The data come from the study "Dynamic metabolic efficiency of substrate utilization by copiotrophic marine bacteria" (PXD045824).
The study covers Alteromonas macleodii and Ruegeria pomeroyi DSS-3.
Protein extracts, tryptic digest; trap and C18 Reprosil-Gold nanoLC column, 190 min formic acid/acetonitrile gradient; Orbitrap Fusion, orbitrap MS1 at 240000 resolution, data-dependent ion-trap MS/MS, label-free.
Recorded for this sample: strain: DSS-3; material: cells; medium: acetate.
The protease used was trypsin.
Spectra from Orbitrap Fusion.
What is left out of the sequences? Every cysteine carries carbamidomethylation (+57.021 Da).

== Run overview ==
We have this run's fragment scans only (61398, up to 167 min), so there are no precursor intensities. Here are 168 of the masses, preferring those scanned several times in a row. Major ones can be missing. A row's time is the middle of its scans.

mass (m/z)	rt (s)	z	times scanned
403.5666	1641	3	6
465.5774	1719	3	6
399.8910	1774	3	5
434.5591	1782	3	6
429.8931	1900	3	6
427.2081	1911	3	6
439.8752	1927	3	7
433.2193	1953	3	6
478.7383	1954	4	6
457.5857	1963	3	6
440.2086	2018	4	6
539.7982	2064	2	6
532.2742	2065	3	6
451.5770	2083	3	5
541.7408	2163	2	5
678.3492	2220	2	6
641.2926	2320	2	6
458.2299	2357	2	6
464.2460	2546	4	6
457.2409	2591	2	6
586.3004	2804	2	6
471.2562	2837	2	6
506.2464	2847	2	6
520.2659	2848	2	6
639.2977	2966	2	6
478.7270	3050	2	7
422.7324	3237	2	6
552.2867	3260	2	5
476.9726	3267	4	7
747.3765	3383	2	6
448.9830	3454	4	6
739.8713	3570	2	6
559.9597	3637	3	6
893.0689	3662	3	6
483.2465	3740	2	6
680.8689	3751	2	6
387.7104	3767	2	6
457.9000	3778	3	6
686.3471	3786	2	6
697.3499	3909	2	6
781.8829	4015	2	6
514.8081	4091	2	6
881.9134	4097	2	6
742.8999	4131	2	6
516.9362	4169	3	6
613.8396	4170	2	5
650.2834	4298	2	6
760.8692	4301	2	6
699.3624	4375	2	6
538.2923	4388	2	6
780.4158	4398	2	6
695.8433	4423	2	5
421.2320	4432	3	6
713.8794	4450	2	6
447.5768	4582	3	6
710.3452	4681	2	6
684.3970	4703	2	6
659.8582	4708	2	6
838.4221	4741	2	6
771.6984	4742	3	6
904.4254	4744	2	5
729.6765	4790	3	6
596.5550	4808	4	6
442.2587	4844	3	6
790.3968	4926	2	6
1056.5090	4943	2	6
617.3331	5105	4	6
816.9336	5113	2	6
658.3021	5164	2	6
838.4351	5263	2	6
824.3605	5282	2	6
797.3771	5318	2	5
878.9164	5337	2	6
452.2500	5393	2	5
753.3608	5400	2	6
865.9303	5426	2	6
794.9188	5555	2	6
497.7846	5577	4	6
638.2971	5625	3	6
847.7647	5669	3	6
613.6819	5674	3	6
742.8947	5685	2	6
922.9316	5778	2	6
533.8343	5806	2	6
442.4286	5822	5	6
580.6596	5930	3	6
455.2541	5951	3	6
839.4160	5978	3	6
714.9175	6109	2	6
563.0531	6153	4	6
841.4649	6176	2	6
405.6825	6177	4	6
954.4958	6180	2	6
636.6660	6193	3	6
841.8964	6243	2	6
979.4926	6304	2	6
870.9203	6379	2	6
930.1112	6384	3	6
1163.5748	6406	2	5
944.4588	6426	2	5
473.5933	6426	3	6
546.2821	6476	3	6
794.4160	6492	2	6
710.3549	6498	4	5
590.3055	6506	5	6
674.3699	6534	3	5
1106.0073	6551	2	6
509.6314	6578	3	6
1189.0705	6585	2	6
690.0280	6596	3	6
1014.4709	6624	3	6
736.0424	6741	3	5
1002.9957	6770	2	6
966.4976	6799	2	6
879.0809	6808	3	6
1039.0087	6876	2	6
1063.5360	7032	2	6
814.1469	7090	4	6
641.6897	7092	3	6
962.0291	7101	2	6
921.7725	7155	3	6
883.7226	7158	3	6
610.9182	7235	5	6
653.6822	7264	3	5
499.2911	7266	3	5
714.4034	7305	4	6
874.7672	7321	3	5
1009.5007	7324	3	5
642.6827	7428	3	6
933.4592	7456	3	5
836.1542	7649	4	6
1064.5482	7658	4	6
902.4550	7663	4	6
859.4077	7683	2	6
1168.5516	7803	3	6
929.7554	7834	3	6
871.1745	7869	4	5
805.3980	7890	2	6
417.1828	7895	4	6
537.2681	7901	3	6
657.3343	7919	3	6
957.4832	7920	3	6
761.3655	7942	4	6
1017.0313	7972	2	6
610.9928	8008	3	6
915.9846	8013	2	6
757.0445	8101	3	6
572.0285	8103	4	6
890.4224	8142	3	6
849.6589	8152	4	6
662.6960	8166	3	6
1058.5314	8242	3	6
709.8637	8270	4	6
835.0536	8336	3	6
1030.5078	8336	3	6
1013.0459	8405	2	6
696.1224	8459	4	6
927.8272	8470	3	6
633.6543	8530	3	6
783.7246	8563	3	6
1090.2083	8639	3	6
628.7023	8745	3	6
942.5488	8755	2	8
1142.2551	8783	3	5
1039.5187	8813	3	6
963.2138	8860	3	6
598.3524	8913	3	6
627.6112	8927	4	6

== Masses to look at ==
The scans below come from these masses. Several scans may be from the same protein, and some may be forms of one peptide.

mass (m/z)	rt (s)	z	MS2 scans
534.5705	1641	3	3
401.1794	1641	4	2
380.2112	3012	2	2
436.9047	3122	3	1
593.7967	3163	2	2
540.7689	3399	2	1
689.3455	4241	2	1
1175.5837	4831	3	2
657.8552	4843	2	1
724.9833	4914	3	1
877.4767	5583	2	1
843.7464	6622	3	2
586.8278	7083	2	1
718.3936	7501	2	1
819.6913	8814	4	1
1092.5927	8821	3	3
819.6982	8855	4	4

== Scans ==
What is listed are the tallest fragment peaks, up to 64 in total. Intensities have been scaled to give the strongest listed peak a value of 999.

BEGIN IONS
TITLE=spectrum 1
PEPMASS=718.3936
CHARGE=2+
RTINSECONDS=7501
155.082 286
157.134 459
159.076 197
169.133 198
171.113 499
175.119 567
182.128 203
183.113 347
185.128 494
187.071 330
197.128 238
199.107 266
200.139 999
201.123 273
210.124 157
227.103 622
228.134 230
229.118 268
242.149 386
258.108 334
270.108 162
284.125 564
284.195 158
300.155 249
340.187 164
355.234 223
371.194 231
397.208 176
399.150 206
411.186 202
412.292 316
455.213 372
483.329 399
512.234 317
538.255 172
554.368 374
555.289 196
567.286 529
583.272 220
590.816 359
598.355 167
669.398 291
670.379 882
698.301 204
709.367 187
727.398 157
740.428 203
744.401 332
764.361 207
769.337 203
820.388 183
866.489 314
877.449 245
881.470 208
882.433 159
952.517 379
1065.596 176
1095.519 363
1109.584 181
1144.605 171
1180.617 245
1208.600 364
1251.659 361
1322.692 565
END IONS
Leading candidate: no reliable match

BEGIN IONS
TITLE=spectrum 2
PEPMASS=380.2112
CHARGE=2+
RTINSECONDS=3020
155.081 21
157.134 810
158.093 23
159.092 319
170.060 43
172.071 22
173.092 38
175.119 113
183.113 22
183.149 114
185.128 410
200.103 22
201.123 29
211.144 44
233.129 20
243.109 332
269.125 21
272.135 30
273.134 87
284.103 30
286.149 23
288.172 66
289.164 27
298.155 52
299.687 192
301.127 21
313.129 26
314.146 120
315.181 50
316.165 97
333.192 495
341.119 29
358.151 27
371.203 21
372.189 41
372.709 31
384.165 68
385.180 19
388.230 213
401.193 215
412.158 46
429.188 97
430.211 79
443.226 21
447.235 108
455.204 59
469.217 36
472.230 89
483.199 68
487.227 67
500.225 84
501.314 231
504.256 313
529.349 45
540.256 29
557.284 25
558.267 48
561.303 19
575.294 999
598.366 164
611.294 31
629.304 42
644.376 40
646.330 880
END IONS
Leading candidate: LAAGNWK
Probability correct: 0.90
Ion assignments: 575.29 [y5] | 646.33 [y6] | 157.13 [a2] | 333.19 [y2] | 185.13 [b2] | 243.11 [int. AGN] | 159.09 [immonium W] | 504.26 [y4] | 314.15 [int. AAGN] | 447.24 [y3] | 316.17 [y2-NH3] | 429.19 [int. AGNW] | 273.13 [int. NW-CO] | 430.21 [y3-NH3] | 487.23 [y4-NH3] | 315.18 [y2-H2O] | 558.27 [y5-NH3] | 629.30 [y6-NH3] | 358.15 [int. GNW] | 172.07 [int. GN] | 200.10 [int. AAG] | 301.13 [int. NW] | 371.20 [precursor-H2O^2+]

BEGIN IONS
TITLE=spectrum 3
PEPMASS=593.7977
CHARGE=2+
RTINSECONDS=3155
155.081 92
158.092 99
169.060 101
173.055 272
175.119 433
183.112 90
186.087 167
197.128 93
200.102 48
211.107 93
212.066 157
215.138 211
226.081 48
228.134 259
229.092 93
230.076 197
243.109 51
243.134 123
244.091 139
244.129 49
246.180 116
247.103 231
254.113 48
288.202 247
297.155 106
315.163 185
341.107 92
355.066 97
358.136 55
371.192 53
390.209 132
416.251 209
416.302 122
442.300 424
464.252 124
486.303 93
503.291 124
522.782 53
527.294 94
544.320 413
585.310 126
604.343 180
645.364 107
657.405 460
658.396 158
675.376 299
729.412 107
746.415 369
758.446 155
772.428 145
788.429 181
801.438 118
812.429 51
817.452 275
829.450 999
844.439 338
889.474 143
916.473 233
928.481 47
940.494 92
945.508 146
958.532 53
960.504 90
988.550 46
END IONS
Leading candidate: DGGQGDIQQLR
Probability correct: 0.90
Ion assignments: 829.45 [y7] | 657.41 [y5] | 175.12 [y1] | 544.32 [y4] | 173.06 [b2] | 288.20 [y2] | 230.08 [b3] | 212.07 [b3-H2O] | 772.43 [y6] | 158.09 [y1-NH3] | 527.29 [y4-NH3] | 341.11 [b4-NH3] | 358.14 [b4] | 243.11 [int. GGQ] | 812.43 [y7-NH3]
Further peaks fit a co-eluting peptide: LNATGSGTPTIR/2 at m/z 594.32, with 228.13 [b2] | 486.30 [y4] | 788.43 [y8] | 889.47 [y9] | 960.50 [y10]

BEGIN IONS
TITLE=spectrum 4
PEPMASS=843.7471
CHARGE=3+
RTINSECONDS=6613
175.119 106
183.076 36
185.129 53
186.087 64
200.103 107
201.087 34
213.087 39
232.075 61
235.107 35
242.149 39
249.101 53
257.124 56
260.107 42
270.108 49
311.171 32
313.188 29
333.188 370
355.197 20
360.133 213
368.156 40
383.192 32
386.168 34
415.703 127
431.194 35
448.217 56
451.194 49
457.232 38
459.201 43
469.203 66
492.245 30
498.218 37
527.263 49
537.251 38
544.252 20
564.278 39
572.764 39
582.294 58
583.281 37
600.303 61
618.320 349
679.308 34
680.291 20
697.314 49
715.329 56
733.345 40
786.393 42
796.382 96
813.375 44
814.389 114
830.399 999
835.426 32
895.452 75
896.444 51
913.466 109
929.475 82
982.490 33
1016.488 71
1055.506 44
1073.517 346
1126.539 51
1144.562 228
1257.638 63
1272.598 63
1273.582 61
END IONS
Leading candidate: EAGQTLDVVCAQLAGSVPDGIDGTR
Probability correct: 0.99
Ion assignments: 830.40 [y8] | 333.19 [y3] | 618.32 [y6] | 1073.52 [y11] | 1144.56 [y12] | 360.13 [int. CAQ] | 415.70 [y8^2+] | 814.39 [b8] | 913.47 [b9] | 200.10 [int. AQ] | 175.12 [y1] | 796.38 [b8-H2O] | 929.48 [y9] | 895.45 [b9-H2O] | 1016.49 [y10] | 469.20 [b5-H2O] | 186.09 [int. GQ] | 1257.64 [y13] | 1272.60 [b12] | 232.08 [int. CA] | 600.30 [b6] | 582.29 [b6-H2O] | 257.12 [int. AGQ] | 448.22 [y4] | 715.33 [b7] | 185.13 [int. LA] | 1126.54 [b11-H2O] | 896.44 [b9-NH3] | 697.31 [b7-H2O] | 270.11 [int. PDG] | 1055.51 [y11-H2O] | 813.38 [y8-NH3] | 459.20 [int. VCAQ] | 260.11 [int. VC] | 786.39 [a8] | 733.35 [y7] | 368.16 [b4-H2O] | 564.28 [y12-NH3^2+] | 213.09 [int. PD] | 242.15 [int. QL] | 498.22 [int. PDGID] | 583.28 [b6-NH3] | 183.08 [b2-H2O] | 431.19 [y4-NH3] | 386.17 [b4] | 201.09 [b2] | 383.19 [int. PDGI] | 313.19 [int. AQL]

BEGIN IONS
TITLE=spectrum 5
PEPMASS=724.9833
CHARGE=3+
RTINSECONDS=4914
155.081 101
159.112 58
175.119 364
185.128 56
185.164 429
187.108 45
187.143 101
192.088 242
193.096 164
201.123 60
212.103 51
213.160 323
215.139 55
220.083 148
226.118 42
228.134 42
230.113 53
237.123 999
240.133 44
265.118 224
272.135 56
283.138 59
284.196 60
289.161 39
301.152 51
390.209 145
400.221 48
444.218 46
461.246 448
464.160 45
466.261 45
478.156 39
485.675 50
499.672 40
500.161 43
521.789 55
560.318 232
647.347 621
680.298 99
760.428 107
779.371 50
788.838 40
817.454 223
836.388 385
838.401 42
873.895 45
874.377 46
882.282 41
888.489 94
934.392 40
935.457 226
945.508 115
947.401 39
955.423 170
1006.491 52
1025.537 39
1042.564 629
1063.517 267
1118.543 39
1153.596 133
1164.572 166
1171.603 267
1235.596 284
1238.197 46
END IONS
Leading candidate: unknown
Several fragments fit a peptide of similar m/z: VIATGAVGVNFEDR/2 at m/z 724.38, with 175.12 [y1] | 213.16 [b2] | 284.20 [b3] | 680.30 [y5] | 779.37 [y6] | 836.39 [y7] | 935.46 [y8] | 1006.49 [y9] | 1063.52 [y10] | 1164.57 [y11] | 1235.60 [y12]

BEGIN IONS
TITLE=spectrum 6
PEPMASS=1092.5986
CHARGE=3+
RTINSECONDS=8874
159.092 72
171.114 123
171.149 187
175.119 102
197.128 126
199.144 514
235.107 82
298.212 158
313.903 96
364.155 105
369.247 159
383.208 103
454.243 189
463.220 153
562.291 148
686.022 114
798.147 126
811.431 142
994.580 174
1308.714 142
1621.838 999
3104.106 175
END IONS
Leading candidate: VVVAYEPVWAIGTGLVPTLEQIAEVHDTLR
Probability correct: 0.60
Other possibilities: none of these - 0.40
Ion assignments: 1621.84 [y14] | 199.14 [b2] | 454.24 [int. PVWA] | 171.15 [a2] | 369.25 [b4] | 298.21 [b3] | 463.22 [int. VAYE] | 811.43 [y14^2+] | 197.13 [int. PV] | 171.11 [int. VA] | 383.21 [int. PVW] | 175.12 [y1] | 235.11 [int. AY] | 159.09 [immonium W]

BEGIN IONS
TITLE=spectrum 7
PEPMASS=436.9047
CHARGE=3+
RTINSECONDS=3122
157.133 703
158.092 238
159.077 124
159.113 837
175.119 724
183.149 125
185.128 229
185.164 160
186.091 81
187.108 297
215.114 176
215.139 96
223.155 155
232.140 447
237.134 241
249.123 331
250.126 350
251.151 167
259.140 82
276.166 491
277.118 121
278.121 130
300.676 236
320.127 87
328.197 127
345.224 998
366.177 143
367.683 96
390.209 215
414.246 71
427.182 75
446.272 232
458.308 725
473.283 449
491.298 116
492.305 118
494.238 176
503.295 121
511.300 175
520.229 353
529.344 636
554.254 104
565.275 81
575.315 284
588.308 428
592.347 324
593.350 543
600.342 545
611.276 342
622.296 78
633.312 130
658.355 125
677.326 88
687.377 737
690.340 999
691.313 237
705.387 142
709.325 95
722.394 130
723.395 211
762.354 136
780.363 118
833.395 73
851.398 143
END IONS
Leading candidate: VHEQAGSAAILGR
Probability correct: 0.99
Ion assignments: 345.22 [y3] | 458.31 [y4] | 175.12 [y1] | 529.34 [y5] | 232.14 [y2] | 237.13 [b2] | 158.09 [y1-NH3] | 691.31 [b7-H2O] | 215.11 [y2-NH3] | 494.24 [b4] | 851.40 [b9] | 366.18 [b3] | 762.35 [b8-H2O] | 328.20 [y3-NH3] | 780.36 [b8] | 709.33 [b7] | 565.28 [b5] | 622.30 [b6] | 833.40 [b9-H2O]

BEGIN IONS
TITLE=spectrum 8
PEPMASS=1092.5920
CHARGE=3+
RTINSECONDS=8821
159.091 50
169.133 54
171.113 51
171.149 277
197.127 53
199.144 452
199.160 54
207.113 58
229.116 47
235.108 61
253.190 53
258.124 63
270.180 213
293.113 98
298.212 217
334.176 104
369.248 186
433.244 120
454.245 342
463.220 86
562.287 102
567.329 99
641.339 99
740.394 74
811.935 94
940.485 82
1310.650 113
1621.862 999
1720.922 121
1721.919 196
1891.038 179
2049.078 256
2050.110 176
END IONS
Leading candidate: VVVAYEPVWAIGTGLVPTLEQIAEVHDTLR
Probability correct: 0.90
Ion assignments: 1621.86 [y14] | 199.14 [b2] | 454.25 [int. PVWA] | 171.15 [a2] | 2049.08 [y19] | 298.21 [b3] | 270.18 [int. VVA] | 1721.92 [y15 isotope] | 369.25 [b4] | 1891.04 [y17] | 1720.92 [y15] | 433.24 [int. VVAY] | 1310.65 [y11] | 334.18 [int. VAY] | 567.33 [int. PVWAI] | 641.34 [y5] | 293.11 [int. YE] | 463.22 [int. VAYE] | 940.49 [y8] | 740.39 [y6] | 258.12 [int. WA] | 235.11 [int. AY] | 207.11 [int. AY-CO] | 169.13 [int. PV-CO] | 197.13 [int. PV] | 171.11 [int. VA] | 159.09 [immonium W] | 229.12 [int. EV]

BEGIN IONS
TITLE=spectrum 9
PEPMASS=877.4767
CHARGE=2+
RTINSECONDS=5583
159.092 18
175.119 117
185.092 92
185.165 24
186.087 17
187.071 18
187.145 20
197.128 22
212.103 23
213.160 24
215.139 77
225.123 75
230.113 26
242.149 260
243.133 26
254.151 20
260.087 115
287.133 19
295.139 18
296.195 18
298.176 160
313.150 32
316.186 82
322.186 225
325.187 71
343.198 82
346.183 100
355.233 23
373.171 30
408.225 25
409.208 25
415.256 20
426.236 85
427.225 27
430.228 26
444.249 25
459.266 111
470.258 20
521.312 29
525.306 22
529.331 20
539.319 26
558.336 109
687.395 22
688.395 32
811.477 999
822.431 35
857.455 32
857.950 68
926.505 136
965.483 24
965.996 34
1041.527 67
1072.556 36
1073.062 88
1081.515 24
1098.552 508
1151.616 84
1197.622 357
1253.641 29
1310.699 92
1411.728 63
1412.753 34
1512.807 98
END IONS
Leading candidate: LQTTLVGDDPGVVLGNR
Probability correct: 0.99
Ion assignments: 811.48 [y8] | 1098.55 [y11] | 1197.62 [y12] | 242.15 [b2] | 298.18 [int. TTL-H2O] | 926.51 [y9] | 175.12 [y1] | 459.27 [y4] | 558.34 [y5] | 346.18 [y3] | 1512.81 [y15] | 1310.70 [y13] | 426.24 [b4-H2O] | 316.19 [int. TTL] | 343.20 [b3] | 215.14 [int. TL] | 225.12 [b2-NH3] | 325.19 [b3-H2O] | 1041.53 [y10] | 230.11 [int. QT] | 539.32 [b5-H2O] | 444.25 [b4] | 1081.52 [y11-NH3] | 213.16 [int. LV] | 185.17 [int. LV-CO] | 212.10 [int. QT-H2O] | 197.13 [int. TL-H2O] | 187.15 [int. TL-CO] | 415.26 [int. TTLV] | 254.15 [int. PGV]

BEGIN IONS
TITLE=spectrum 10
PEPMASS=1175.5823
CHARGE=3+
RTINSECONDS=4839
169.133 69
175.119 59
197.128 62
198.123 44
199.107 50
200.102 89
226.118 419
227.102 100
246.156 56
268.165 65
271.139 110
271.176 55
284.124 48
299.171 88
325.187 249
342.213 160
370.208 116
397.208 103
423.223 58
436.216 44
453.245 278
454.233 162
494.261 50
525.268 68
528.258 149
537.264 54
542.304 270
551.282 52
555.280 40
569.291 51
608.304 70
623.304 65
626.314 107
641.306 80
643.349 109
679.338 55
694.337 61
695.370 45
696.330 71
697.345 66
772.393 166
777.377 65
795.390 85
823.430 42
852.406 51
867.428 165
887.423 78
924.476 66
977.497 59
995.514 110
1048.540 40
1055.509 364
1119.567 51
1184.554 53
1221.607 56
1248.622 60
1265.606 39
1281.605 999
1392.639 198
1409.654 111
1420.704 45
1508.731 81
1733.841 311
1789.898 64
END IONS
Leading candidate: no confident match
Several fragments fit a peptide of similar m/z: GAAVAPVEQTAPEPVAEATPQVQPEPADETPAQAR/3 at m/z 1174.92, with 175.12 [y1] | 200.10 [b3] | 246.16 [y2] | 299.17 [b4] | 370.21 [b5] | 542.30 [y5] | 643.35 [y6] | 695.37 [b8] | 772.39 [y7] | 823.43 [b9] | 887.42 [y8] | 924.48 [b10] | 995.51 [b11] | 1055.51 [y10] | 1184.55 [y11] | 1221.61 [b13] | 1281.61 [y12] | 1508.73 [y14] | 1733.84 [y16] | 1789.90 [b19]

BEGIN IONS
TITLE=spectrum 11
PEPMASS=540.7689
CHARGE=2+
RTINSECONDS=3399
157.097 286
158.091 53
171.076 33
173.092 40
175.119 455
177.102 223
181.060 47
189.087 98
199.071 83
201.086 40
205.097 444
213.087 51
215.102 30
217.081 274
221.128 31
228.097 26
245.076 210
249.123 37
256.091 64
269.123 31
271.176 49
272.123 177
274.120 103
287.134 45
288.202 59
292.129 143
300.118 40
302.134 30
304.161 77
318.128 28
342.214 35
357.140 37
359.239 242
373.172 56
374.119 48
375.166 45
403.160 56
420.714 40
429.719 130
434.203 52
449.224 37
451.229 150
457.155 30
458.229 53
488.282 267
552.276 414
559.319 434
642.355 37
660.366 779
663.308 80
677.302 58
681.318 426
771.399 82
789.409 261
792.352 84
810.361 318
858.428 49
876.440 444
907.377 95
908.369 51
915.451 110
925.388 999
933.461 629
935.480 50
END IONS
Leading candidate: FGSETAEAIR
Probability correct: 0.99
Ion assignments: 660.37 [y6] | 933.46 [y9] | 175.12 [y1] | 876.44 [y8] | 205.10 [b2] | 559.32 [y5] | 217.08 [int. SE] | 488.28 [y4] | 789.41 [y7] | 359.24 [y3] | 177.10 [a2] | 292.13 [b3] | 429.72 [y8-H2O^2+] | 915.45 [y9-H2O] | 274.12 [b3-H2O] | 189.09 [int. SE-CO] | 199.07 [int. SE-H2O] | 771.40 [y7-H2O] | 288.20 [y2] | 403.16 [b4-H2O] | 373.17 [int. TAEA] | 458.23 [y9-H2O^2+] | 158.09 [y1-NH3] | 271.18 [y2-NH3] | 858.43 [y8-H2O] | 300.12 [int. SET-H2O] | 173.09 [int. TA] | 201.09 [int. AE] | 642.36 [y6-H2O] | 342.21 [y3-NH3] | 302.13 [int. ETA] | 318.13 [int. SET]
Further peaks fit a co-eluting peptide: GVDEETFER/2 at m/z 541.24, with 157.10 [b2] | 272.12 [b3] | 304.16 [y2] | 451.23 [y3] | 552.28 [y4] | 681.32 [y5] | 810.36 [y6] | 925.39 [y7]

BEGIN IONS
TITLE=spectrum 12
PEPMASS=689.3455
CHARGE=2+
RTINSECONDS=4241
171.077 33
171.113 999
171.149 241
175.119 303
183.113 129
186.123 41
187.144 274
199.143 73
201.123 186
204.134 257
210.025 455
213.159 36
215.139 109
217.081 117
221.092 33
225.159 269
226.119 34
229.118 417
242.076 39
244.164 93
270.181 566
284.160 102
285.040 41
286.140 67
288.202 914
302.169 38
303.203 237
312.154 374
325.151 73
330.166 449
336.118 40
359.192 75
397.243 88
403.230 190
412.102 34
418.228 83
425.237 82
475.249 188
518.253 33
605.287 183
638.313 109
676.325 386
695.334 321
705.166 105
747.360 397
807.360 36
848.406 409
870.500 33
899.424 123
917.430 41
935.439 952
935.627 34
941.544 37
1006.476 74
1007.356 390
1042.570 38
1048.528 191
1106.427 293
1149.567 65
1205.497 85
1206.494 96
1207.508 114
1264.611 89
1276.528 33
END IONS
Leading candidate: LDTLSTAASDDIR
Probability correct: 0.99
Ion assignments: 935.44 [y9] | 288.20 [y2] | 330.17 [b3] | 229.12 [b2] | 848.41 [y8] | 747.36 [y7] | 676.33 [y6] | 312.15 [b3-H2O] | 175.12 [y1] | 187.14 [int. TL-CO] | 1048.53 [y10] | 403.23 [y3] | 201.12 [a2] | 605.29 [y5] | 217.08 [int. DT] | 215.14 [int. TL] | 1264.61 [y12] | 425.24 [b4-H2O] | 1149.57 [y11] | 917.43 [y9-H2O] | 302.17 [a3] | 518.25 [y4]

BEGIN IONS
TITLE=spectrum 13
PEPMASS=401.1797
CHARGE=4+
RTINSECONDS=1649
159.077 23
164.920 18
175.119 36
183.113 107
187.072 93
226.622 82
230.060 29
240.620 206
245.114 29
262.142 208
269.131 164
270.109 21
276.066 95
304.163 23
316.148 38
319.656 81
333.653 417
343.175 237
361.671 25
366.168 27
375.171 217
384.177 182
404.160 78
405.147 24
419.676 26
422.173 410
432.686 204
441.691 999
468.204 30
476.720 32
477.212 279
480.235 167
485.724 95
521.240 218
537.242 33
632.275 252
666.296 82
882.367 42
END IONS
Leading candidate: RADHGETDAQVCDK
Probability correct: 0.99
Ion assignments: 441.69 [b8^2+] | 333.65 [b6^2+] | 422.17 [y3] | 477.21 [b9^2+] | 632.28 [y5-NH3] | 343.18 [b3] | 521.24 [y4] | 375.17 [b7-H2O^2+] | 262.14 [y2] | 240.62 [b4^2+] | 432.69 [b8-H2O^2+] | 384.18 [b7^2+] | 480.24 [b4] | 269.13 [b5^2+] | 276.07 [int. CD] | 187.07 [int. AD] | 666.30 [b6] | 404.16 [y3-H2O] | 882.37 [b8] | 316.15 [y5-H2O^2+] | 468.20 [b9-H2O^2+] | 245.11 [y2-NH3] | 405.15 [y3-NH3] | 159.08 [int. AD-CO]

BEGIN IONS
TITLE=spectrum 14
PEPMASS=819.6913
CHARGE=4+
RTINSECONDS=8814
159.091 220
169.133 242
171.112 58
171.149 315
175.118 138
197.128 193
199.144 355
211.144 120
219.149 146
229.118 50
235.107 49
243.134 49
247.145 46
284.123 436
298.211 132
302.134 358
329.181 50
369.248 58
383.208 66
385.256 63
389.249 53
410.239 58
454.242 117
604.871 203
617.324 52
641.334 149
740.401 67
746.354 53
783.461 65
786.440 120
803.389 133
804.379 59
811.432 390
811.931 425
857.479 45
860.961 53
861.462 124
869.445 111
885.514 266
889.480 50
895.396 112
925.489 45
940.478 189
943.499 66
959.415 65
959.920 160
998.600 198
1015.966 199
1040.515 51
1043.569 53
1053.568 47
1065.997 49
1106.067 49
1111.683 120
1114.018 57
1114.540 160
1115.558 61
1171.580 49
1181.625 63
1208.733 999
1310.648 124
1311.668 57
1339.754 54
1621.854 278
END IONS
The same neutral mass as scan 8, at another charge and at about the same time. Recurring here: that scan's b2, b3, b4, y5, y6, y8 and y14.
Leading candidate: VVVAYEPVWAIGTGLVPTLEQIAEVHDTLR
Probability correct: 0.90
Ion assignments: 811.93 [y14^2+ isotope] | 811.43 [y14^2+] | 199.14 [b2] | 171.15 [a2] | 1621.85 [y14] | 159.09 [immonium W] | 940.48 [y8] | 641.33 [y5] | 175.12 [y1] | 298.21 [b3] | 454.24 [int. PVWA] | 869.45 [y7] | 740.40 [y6] | 383.21 [int. PVW] | 1181.63 [y10] | 369.25 [b4] | 860.96 [y15^2+] | 389.25 [y3] | 329.18 [int. IGTG] | 1053.57 [y9] | 857.48 [b8]

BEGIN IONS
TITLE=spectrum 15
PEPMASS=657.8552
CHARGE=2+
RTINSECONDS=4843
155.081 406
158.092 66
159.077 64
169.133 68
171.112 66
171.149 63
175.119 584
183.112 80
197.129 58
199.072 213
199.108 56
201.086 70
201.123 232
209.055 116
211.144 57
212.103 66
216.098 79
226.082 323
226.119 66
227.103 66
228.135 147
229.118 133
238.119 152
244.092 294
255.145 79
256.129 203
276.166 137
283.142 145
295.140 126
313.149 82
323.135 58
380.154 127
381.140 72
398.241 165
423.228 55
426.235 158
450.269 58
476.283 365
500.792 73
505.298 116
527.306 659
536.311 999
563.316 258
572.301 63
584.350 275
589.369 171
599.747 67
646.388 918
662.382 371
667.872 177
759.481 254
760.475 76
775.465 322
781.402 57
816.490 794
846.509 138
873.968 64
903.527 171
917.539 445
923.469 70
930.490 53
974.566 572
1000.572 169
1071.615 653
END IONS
Leading candidate: ENPGTGLGLSITR
Probability correct: 0.99
Ion assignments: 536.31 [y11^2+] | 646.39 [y6] | 816.49 [y8] | 527.31 [y11-H2O^2+] | 1071.62 [y11] | 175.12 [y1] | 974.57 [y10] | 917.54 [y9] | 155.08 [int. PG] | 476.28 [y4] | 226.08 [b2-H2O] | 244.09 [b2] | 201.12 [int. LS] | 256.13 [int. PGT] | 589.37 [y5] | 426.24 [int. PGTGL] | 238.12 [int. PGT-H2O] | 228.14 [int. GLG] | 276.17 [y2] | 380.15 [b4-H2O] | 313.15 [a3] | 183.11 [int. LS-H2O] | 216.10 [a2] | 381.14 [b4-NH3] | 158.09 [y1-NH3] | 171.11 [int. GL] | 212.10 [int. NP] | 159.08 [int. GT] | 323.14 [b3-H2O] | 450.27 [y9-H2O^2+]
Further peaks fit a co-eluting peptide: SGDGPGALVSLSTR/2 at m/z 658.84, with 563.32 [y5] | 662.38 [y6] | 775.47 [y7] | 846.51 [y8] | 903.53 [y9] | 1000.57 [y10]

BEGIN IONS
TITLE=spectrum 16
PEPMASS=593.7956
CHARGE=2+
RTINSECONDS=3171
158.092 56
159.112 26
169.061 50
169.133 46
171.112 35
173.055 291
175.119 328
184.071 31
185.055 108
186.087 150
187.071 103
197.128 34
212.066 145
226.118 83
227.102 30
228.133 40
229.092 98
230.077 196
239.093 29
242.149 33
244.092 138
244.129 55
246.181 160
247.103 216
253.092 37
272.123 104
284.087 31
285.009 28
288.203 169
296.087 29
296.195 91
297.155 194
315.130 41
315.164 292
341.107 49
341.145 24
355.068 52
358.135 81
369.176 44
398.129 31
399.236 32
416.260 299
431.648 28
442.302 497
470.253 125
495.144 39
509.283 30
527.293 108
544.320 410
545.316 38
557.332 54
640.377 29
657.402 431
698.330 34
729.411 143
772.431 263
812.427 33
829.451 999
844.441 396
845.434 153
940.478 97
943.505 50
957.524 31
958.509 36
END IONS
Same precursor as scan 3 and at about the same time. Shared peaks include scan 3's b3, b4, y1, y2, y4, y5, y6 and y7.
Leading candidate: DGGQGDIQQLR
Probability correct: 0.99
Ion assignments: 829.45 [y7] | 657.40 [y5] | 544.32 [y4] | 175.12 [y1] | 416.26 [y3] | 173.06 [b2] | 772.43 [y6] | 230.08 [b3] | 288.20 [y2] | 186.09 [int. GQ] | 212.07 [b3-H2O] | 470.25 [y8-H2O^2+] | 527.29 [y4-NH3] | 940.48 [y8-NH3] | 358.14 [b4] | 158.09 [y1-NH3] | 341.11 [b4-NH3] | 242.15 [int. IQ] | 812.43 [y7-NH3] | 399.24 [y3-NH3] | 398.13 [b5-NH3] | 640.38 [y5-NH3]

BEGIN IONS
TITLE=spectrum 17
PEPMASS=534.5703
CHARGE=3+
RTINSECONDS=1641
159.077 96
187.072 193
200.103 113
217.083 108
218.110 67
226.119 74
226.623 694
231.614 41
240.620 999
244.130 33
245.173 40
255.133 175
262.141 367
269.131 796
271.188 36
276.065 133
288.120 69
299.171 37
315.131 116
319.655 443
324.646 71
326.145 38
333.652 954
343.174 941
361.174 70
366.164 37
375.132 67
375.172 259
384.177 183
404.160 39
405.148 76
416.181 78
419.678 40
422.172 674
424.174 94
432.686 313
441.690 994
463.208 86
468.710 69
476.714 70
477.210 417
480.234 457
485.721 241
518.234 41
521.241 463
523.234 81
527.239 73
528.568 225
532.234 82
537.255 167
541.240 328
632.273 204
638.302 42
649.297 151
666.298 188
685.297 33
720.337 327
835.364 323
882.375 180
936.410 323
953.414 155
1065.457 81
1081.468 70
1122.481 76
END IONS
Same neutral mass as scan 13, at another charge and at about the same time. Shared peaks include that scan's b6^2+, b7^2+, b8, b8^2+, b9^2+, y2, y3 and y4.
Leading candidate: RADHGETDAQVCDK
Probability correct: 0.99
Ion assignments: 240.62 [b4^2+] | 441.69 [b8^2+] | 333.65 [b6^2+] | 343.17 [b3] | 269.13 [b5^2+] | 422.17 [y3] | 521.24 [y4] | 480.23 [b4] | 477.21 [b9^2+] | 262.14 [y2] | 541.24 [b10^2+] | 720.34 [y6] | 835.36 [y7] | 936.41 [y8] | 432.69 [b8-H2O^2+] | 375.17 [b7-H2O^2+] | 528.57 [precursor-H2O^3+] | 632.27 [y5-NH3] | 187.07 [int. AD] | 666.30 [b6] | 384.18 [b7^2+] | 882.38 [b8] | 537.26 [b5] | 953.41 [b9] | 649.30 [y5] | 276.07 [int. CD] | 315.13 [int. DAQ] | 200.10 [int. AQ] | 217.08 [int. TD] | 159.08 [int. AD-CO] | 463.21 [b4-NH3] | 532.23 [b10-H2O^2+] | 1065.46 [y9] | 416.18 [int. TDAQ] | 1122.48 [y10] | 405.15 [y3-NH3] | 324.65 [b6-H2O^2+] | 1081.47 [b10] | 288.12 [int. GET] | 468.71 [y8^2+] | 375.13 [int. VCD] | 638.30 [a6] | 231.61 [b4-H2O^2+] | 404.16 [y3-H2O] | 326.15 [b3-NH3] | 299.17 [int. AQV] | 244.13 [y2-H2O]

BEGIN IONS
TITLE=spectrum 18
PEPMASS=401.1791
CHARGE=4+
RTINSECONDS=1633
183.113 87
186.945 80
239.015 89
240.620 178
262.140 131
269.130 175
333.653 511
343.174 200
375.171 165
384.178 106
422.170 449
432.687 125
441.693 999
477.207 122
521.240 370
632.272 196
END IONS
The same neutral mass as scan 17, at another charge and at about the same time. The peaks in common include scan 17's b5^2+, b6^2+, b7^2+, b8^2+, b9^2+, y2, y3 and y4.
Leading candidate: RADHGETDAQVCDK
Probability correct: 0.99
Ion assignments: 441.69 [b8^2+] | 333.65 [b6^2+] | 422.17 [y3] | 521.24 [y4] | 343.17 [b3] | 632.27 [y5-NH3] | 240.62 [b4^2+] | 269.13 [b5^2+] | 375.17 [b7-H2O^2+] | 262.14 [y2] | 432.69 [b8-H2O^2+] | 477.21 [b9^2+] | 384.18 [b7^2+]

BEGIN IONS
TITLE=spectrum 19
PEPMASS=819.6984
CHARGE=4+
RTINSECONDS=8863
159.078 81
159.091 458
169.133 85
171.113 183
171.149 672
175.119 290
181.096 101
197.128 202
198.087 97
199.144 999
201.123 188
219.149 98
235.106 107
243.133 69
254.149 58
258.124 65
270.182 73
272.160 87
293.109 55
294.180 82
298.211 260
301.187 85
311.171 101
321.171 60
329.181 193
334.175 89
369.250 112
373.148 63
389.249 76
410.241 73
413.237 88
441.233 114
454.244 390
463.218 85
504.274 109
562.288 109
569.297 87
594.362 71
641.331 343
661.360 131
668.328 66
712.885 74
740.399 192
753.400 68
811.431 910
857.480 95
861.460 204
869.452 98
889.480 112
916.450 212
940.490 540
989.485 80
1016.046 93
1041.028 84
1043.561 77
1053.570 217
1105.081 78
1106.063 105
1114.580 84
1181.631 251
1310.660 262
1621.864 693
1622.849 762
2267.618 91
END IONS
The same neutral mass as scan 8, in a different charge state. Recurring here: scan 8's b2, b3, b4, y5, y6, y8, y11 and y14.
Leading candidate: VVVAYEPVWAIGTGLVPTLEQIAEVHDTLR
Probability correct: 0.99
Ion assignments: 199.14 [b2] | 811.43 [y14^2+] | 1621.86 [y14] | 171.15 [a2] | 940.49 [y8] | 159.09 [immonium W] | 454.24 [int. PVWA] | 641.33 [y5] | 175.12 [y1] | 1310.66 [y11] | 298.21 [b3] | 1181.63 [y10] | 1053.57 [y9] | 197.13 [int. PV] | 329.18 [int. IGTG] | 740.40 [y6] | 171.11 [int. VA] | 661.36 [b6] | 441.23 [int. PTLE] | 369.25 [b4] | 504.27 [y4] | 235.11 [int. AY] | 869.45 [y7] | 857.48 [b8] | 1016.05 [y19-H2O^2+] | 334.18 [int. VAY] | 413.24 [int. IAEV] | 569.30 [int. PTLEQ] | 272.16 [int. IGT] | 169.13 [int. PV-CO] | 463.22 [int. VAYE] | 1114.58 [b10] | 159.08 [int. GT] | 1043.56 [b9] | 389.25 [y3] | 270.18 [int. VVA] | 243.13 [int. LE] | 258.12 [int. WA] | 321.17 [y5^2+] | 254.15 [int. IGT-H2O]

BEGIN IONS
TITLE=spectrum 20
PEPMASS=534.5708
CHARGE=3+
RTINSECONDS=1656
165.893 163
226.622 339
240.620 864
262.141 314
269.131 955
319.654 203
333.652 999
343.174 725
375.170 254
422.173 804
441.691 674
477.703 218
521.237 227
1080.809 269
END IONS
The same neutral mass as scan 13, at another charge and at about the same time. Recurring here: that scan's b3, b4^2+, b5^2+, b6^2+, b8^2+, y2, y3 and y4.
Leading candidate: RADHGETDAQVCDK
Probability correct: 0.99
Ion assignments: 333.65 [b6^2+] | 269.13 [b5^2+] | 240.62 [b4^2+] | 422.17 [y3] | 343.17 [b3] | 441.69 [b8^2+] | 262.14 [y2] | 375.17 [b7-H2O^2+] | 521.24 [y4]

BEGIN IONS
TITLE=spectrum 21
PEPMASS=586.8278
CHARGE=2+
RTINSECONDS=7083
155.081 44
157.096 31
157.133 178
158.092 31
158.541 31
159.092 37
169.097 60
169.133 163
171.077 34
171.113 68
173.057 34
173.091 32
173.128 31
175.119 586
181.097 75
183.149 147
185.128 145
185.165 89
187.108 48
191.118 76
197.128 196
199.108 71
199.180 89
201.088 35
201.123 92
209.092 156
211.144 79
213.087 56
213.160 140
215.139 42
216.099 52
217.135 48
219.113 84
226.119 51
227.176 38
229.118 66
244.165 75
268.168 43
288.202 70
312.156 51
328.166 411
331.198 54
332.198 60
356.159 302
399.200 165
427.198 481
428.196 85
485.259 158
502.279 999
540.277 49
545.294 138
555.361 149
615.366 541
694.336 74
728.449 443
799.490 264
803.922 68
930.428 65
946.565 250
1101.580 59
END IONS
Leading candidate: EPFALLPMVR
Probability correct: 0.99
Ion assignments: 502.28 [y4] | 175.12 [y1] | 615.37 [y5] | 427.20 [b4-H2O] | 728.45 [y6] | 356.16 [b3-H2O] | 799.49 [y7] | 946.57 [y8] | 157.13 [int. AL-CO] | 485.26 [y4-NH3] | 209.09 [b2-H2O] | 183.15 [int. LP-CO] | 185.13 [int. AL] | 199.18 [int. LL-CO] | 219.11 [int. FA] | 211.14 [int. LP] | 191.12 [int. FA-CO] | 199.11 [a2] | 332.20 [int. FAL] | 540.28 [b5-H2O] | 227.18 [int. LL] | 158.09 [y1-NH3]

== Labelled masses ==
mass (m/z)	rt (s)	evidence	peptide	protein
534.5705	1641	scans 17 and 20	RADHGETDAQVCDK	tpiA
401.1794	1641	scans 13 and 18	RADHGETDAQVCDK	tpiA
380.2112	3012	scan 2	LAAGNWK	tpiA
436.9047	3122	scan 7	VHEQAGSAAILGR	histidine kinase (Q5LWV8)
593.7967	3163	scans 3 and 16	DGGQGDIQQLR	histidine kinase (Q5LWV8)
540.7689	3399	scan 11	FGSETAEAIR	tpiA
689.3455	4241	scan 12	LDTLSTAASDDIR	histidine kinase (Q5LWV8)
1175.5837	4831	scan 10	unknown	-
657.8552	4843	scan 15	ENPGTGLGLSITR	histidine kinase (Q5LWV8)
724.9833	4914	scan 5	unknown	-
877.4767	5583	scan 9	LQTTLVGDDPGVVLGNR	histidine kinase (Q5LWV8)
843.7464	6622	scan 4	EAGQTLDVVCAQLAGSVPDGIDGTR	tpiA
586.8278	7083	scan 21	EPFALLPMVR	histidine kinase (Q5LWV8)
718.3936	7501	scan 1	unknown	-
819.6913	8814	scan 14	VVVAYEPVWAIGTGLVPTLEQIAEVHDTLR	tpiA
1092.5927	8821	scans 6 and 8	VVVAYEPVWAIGTGLVPTLEQIAEVHDTLR	tpiA
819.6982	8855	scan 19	VVVAYEPVWAIGTGLVPTLEQIAEVHDTLR	tpiA

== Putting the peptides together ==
- Scans 2, 4, 8, 11, 13, 14, 17, 18, 19 and 20: 5 peptides of Triosephosphate isomerase (tpiA, Q5LQ75). These scans cover residues 5-11, 97-110, 133-187 and 194-203 of its 251 residues. Scan 6 may belong here too.
- Scans 3, 7, 9, 12, 15, 16 and 21: 6 peptides of histidine kinase (SPO0163, Q5LWV8). These scans cover residues 28-40, 62-72, 419-428, 445-461, 530-542 and 768-780 of its 823 residues.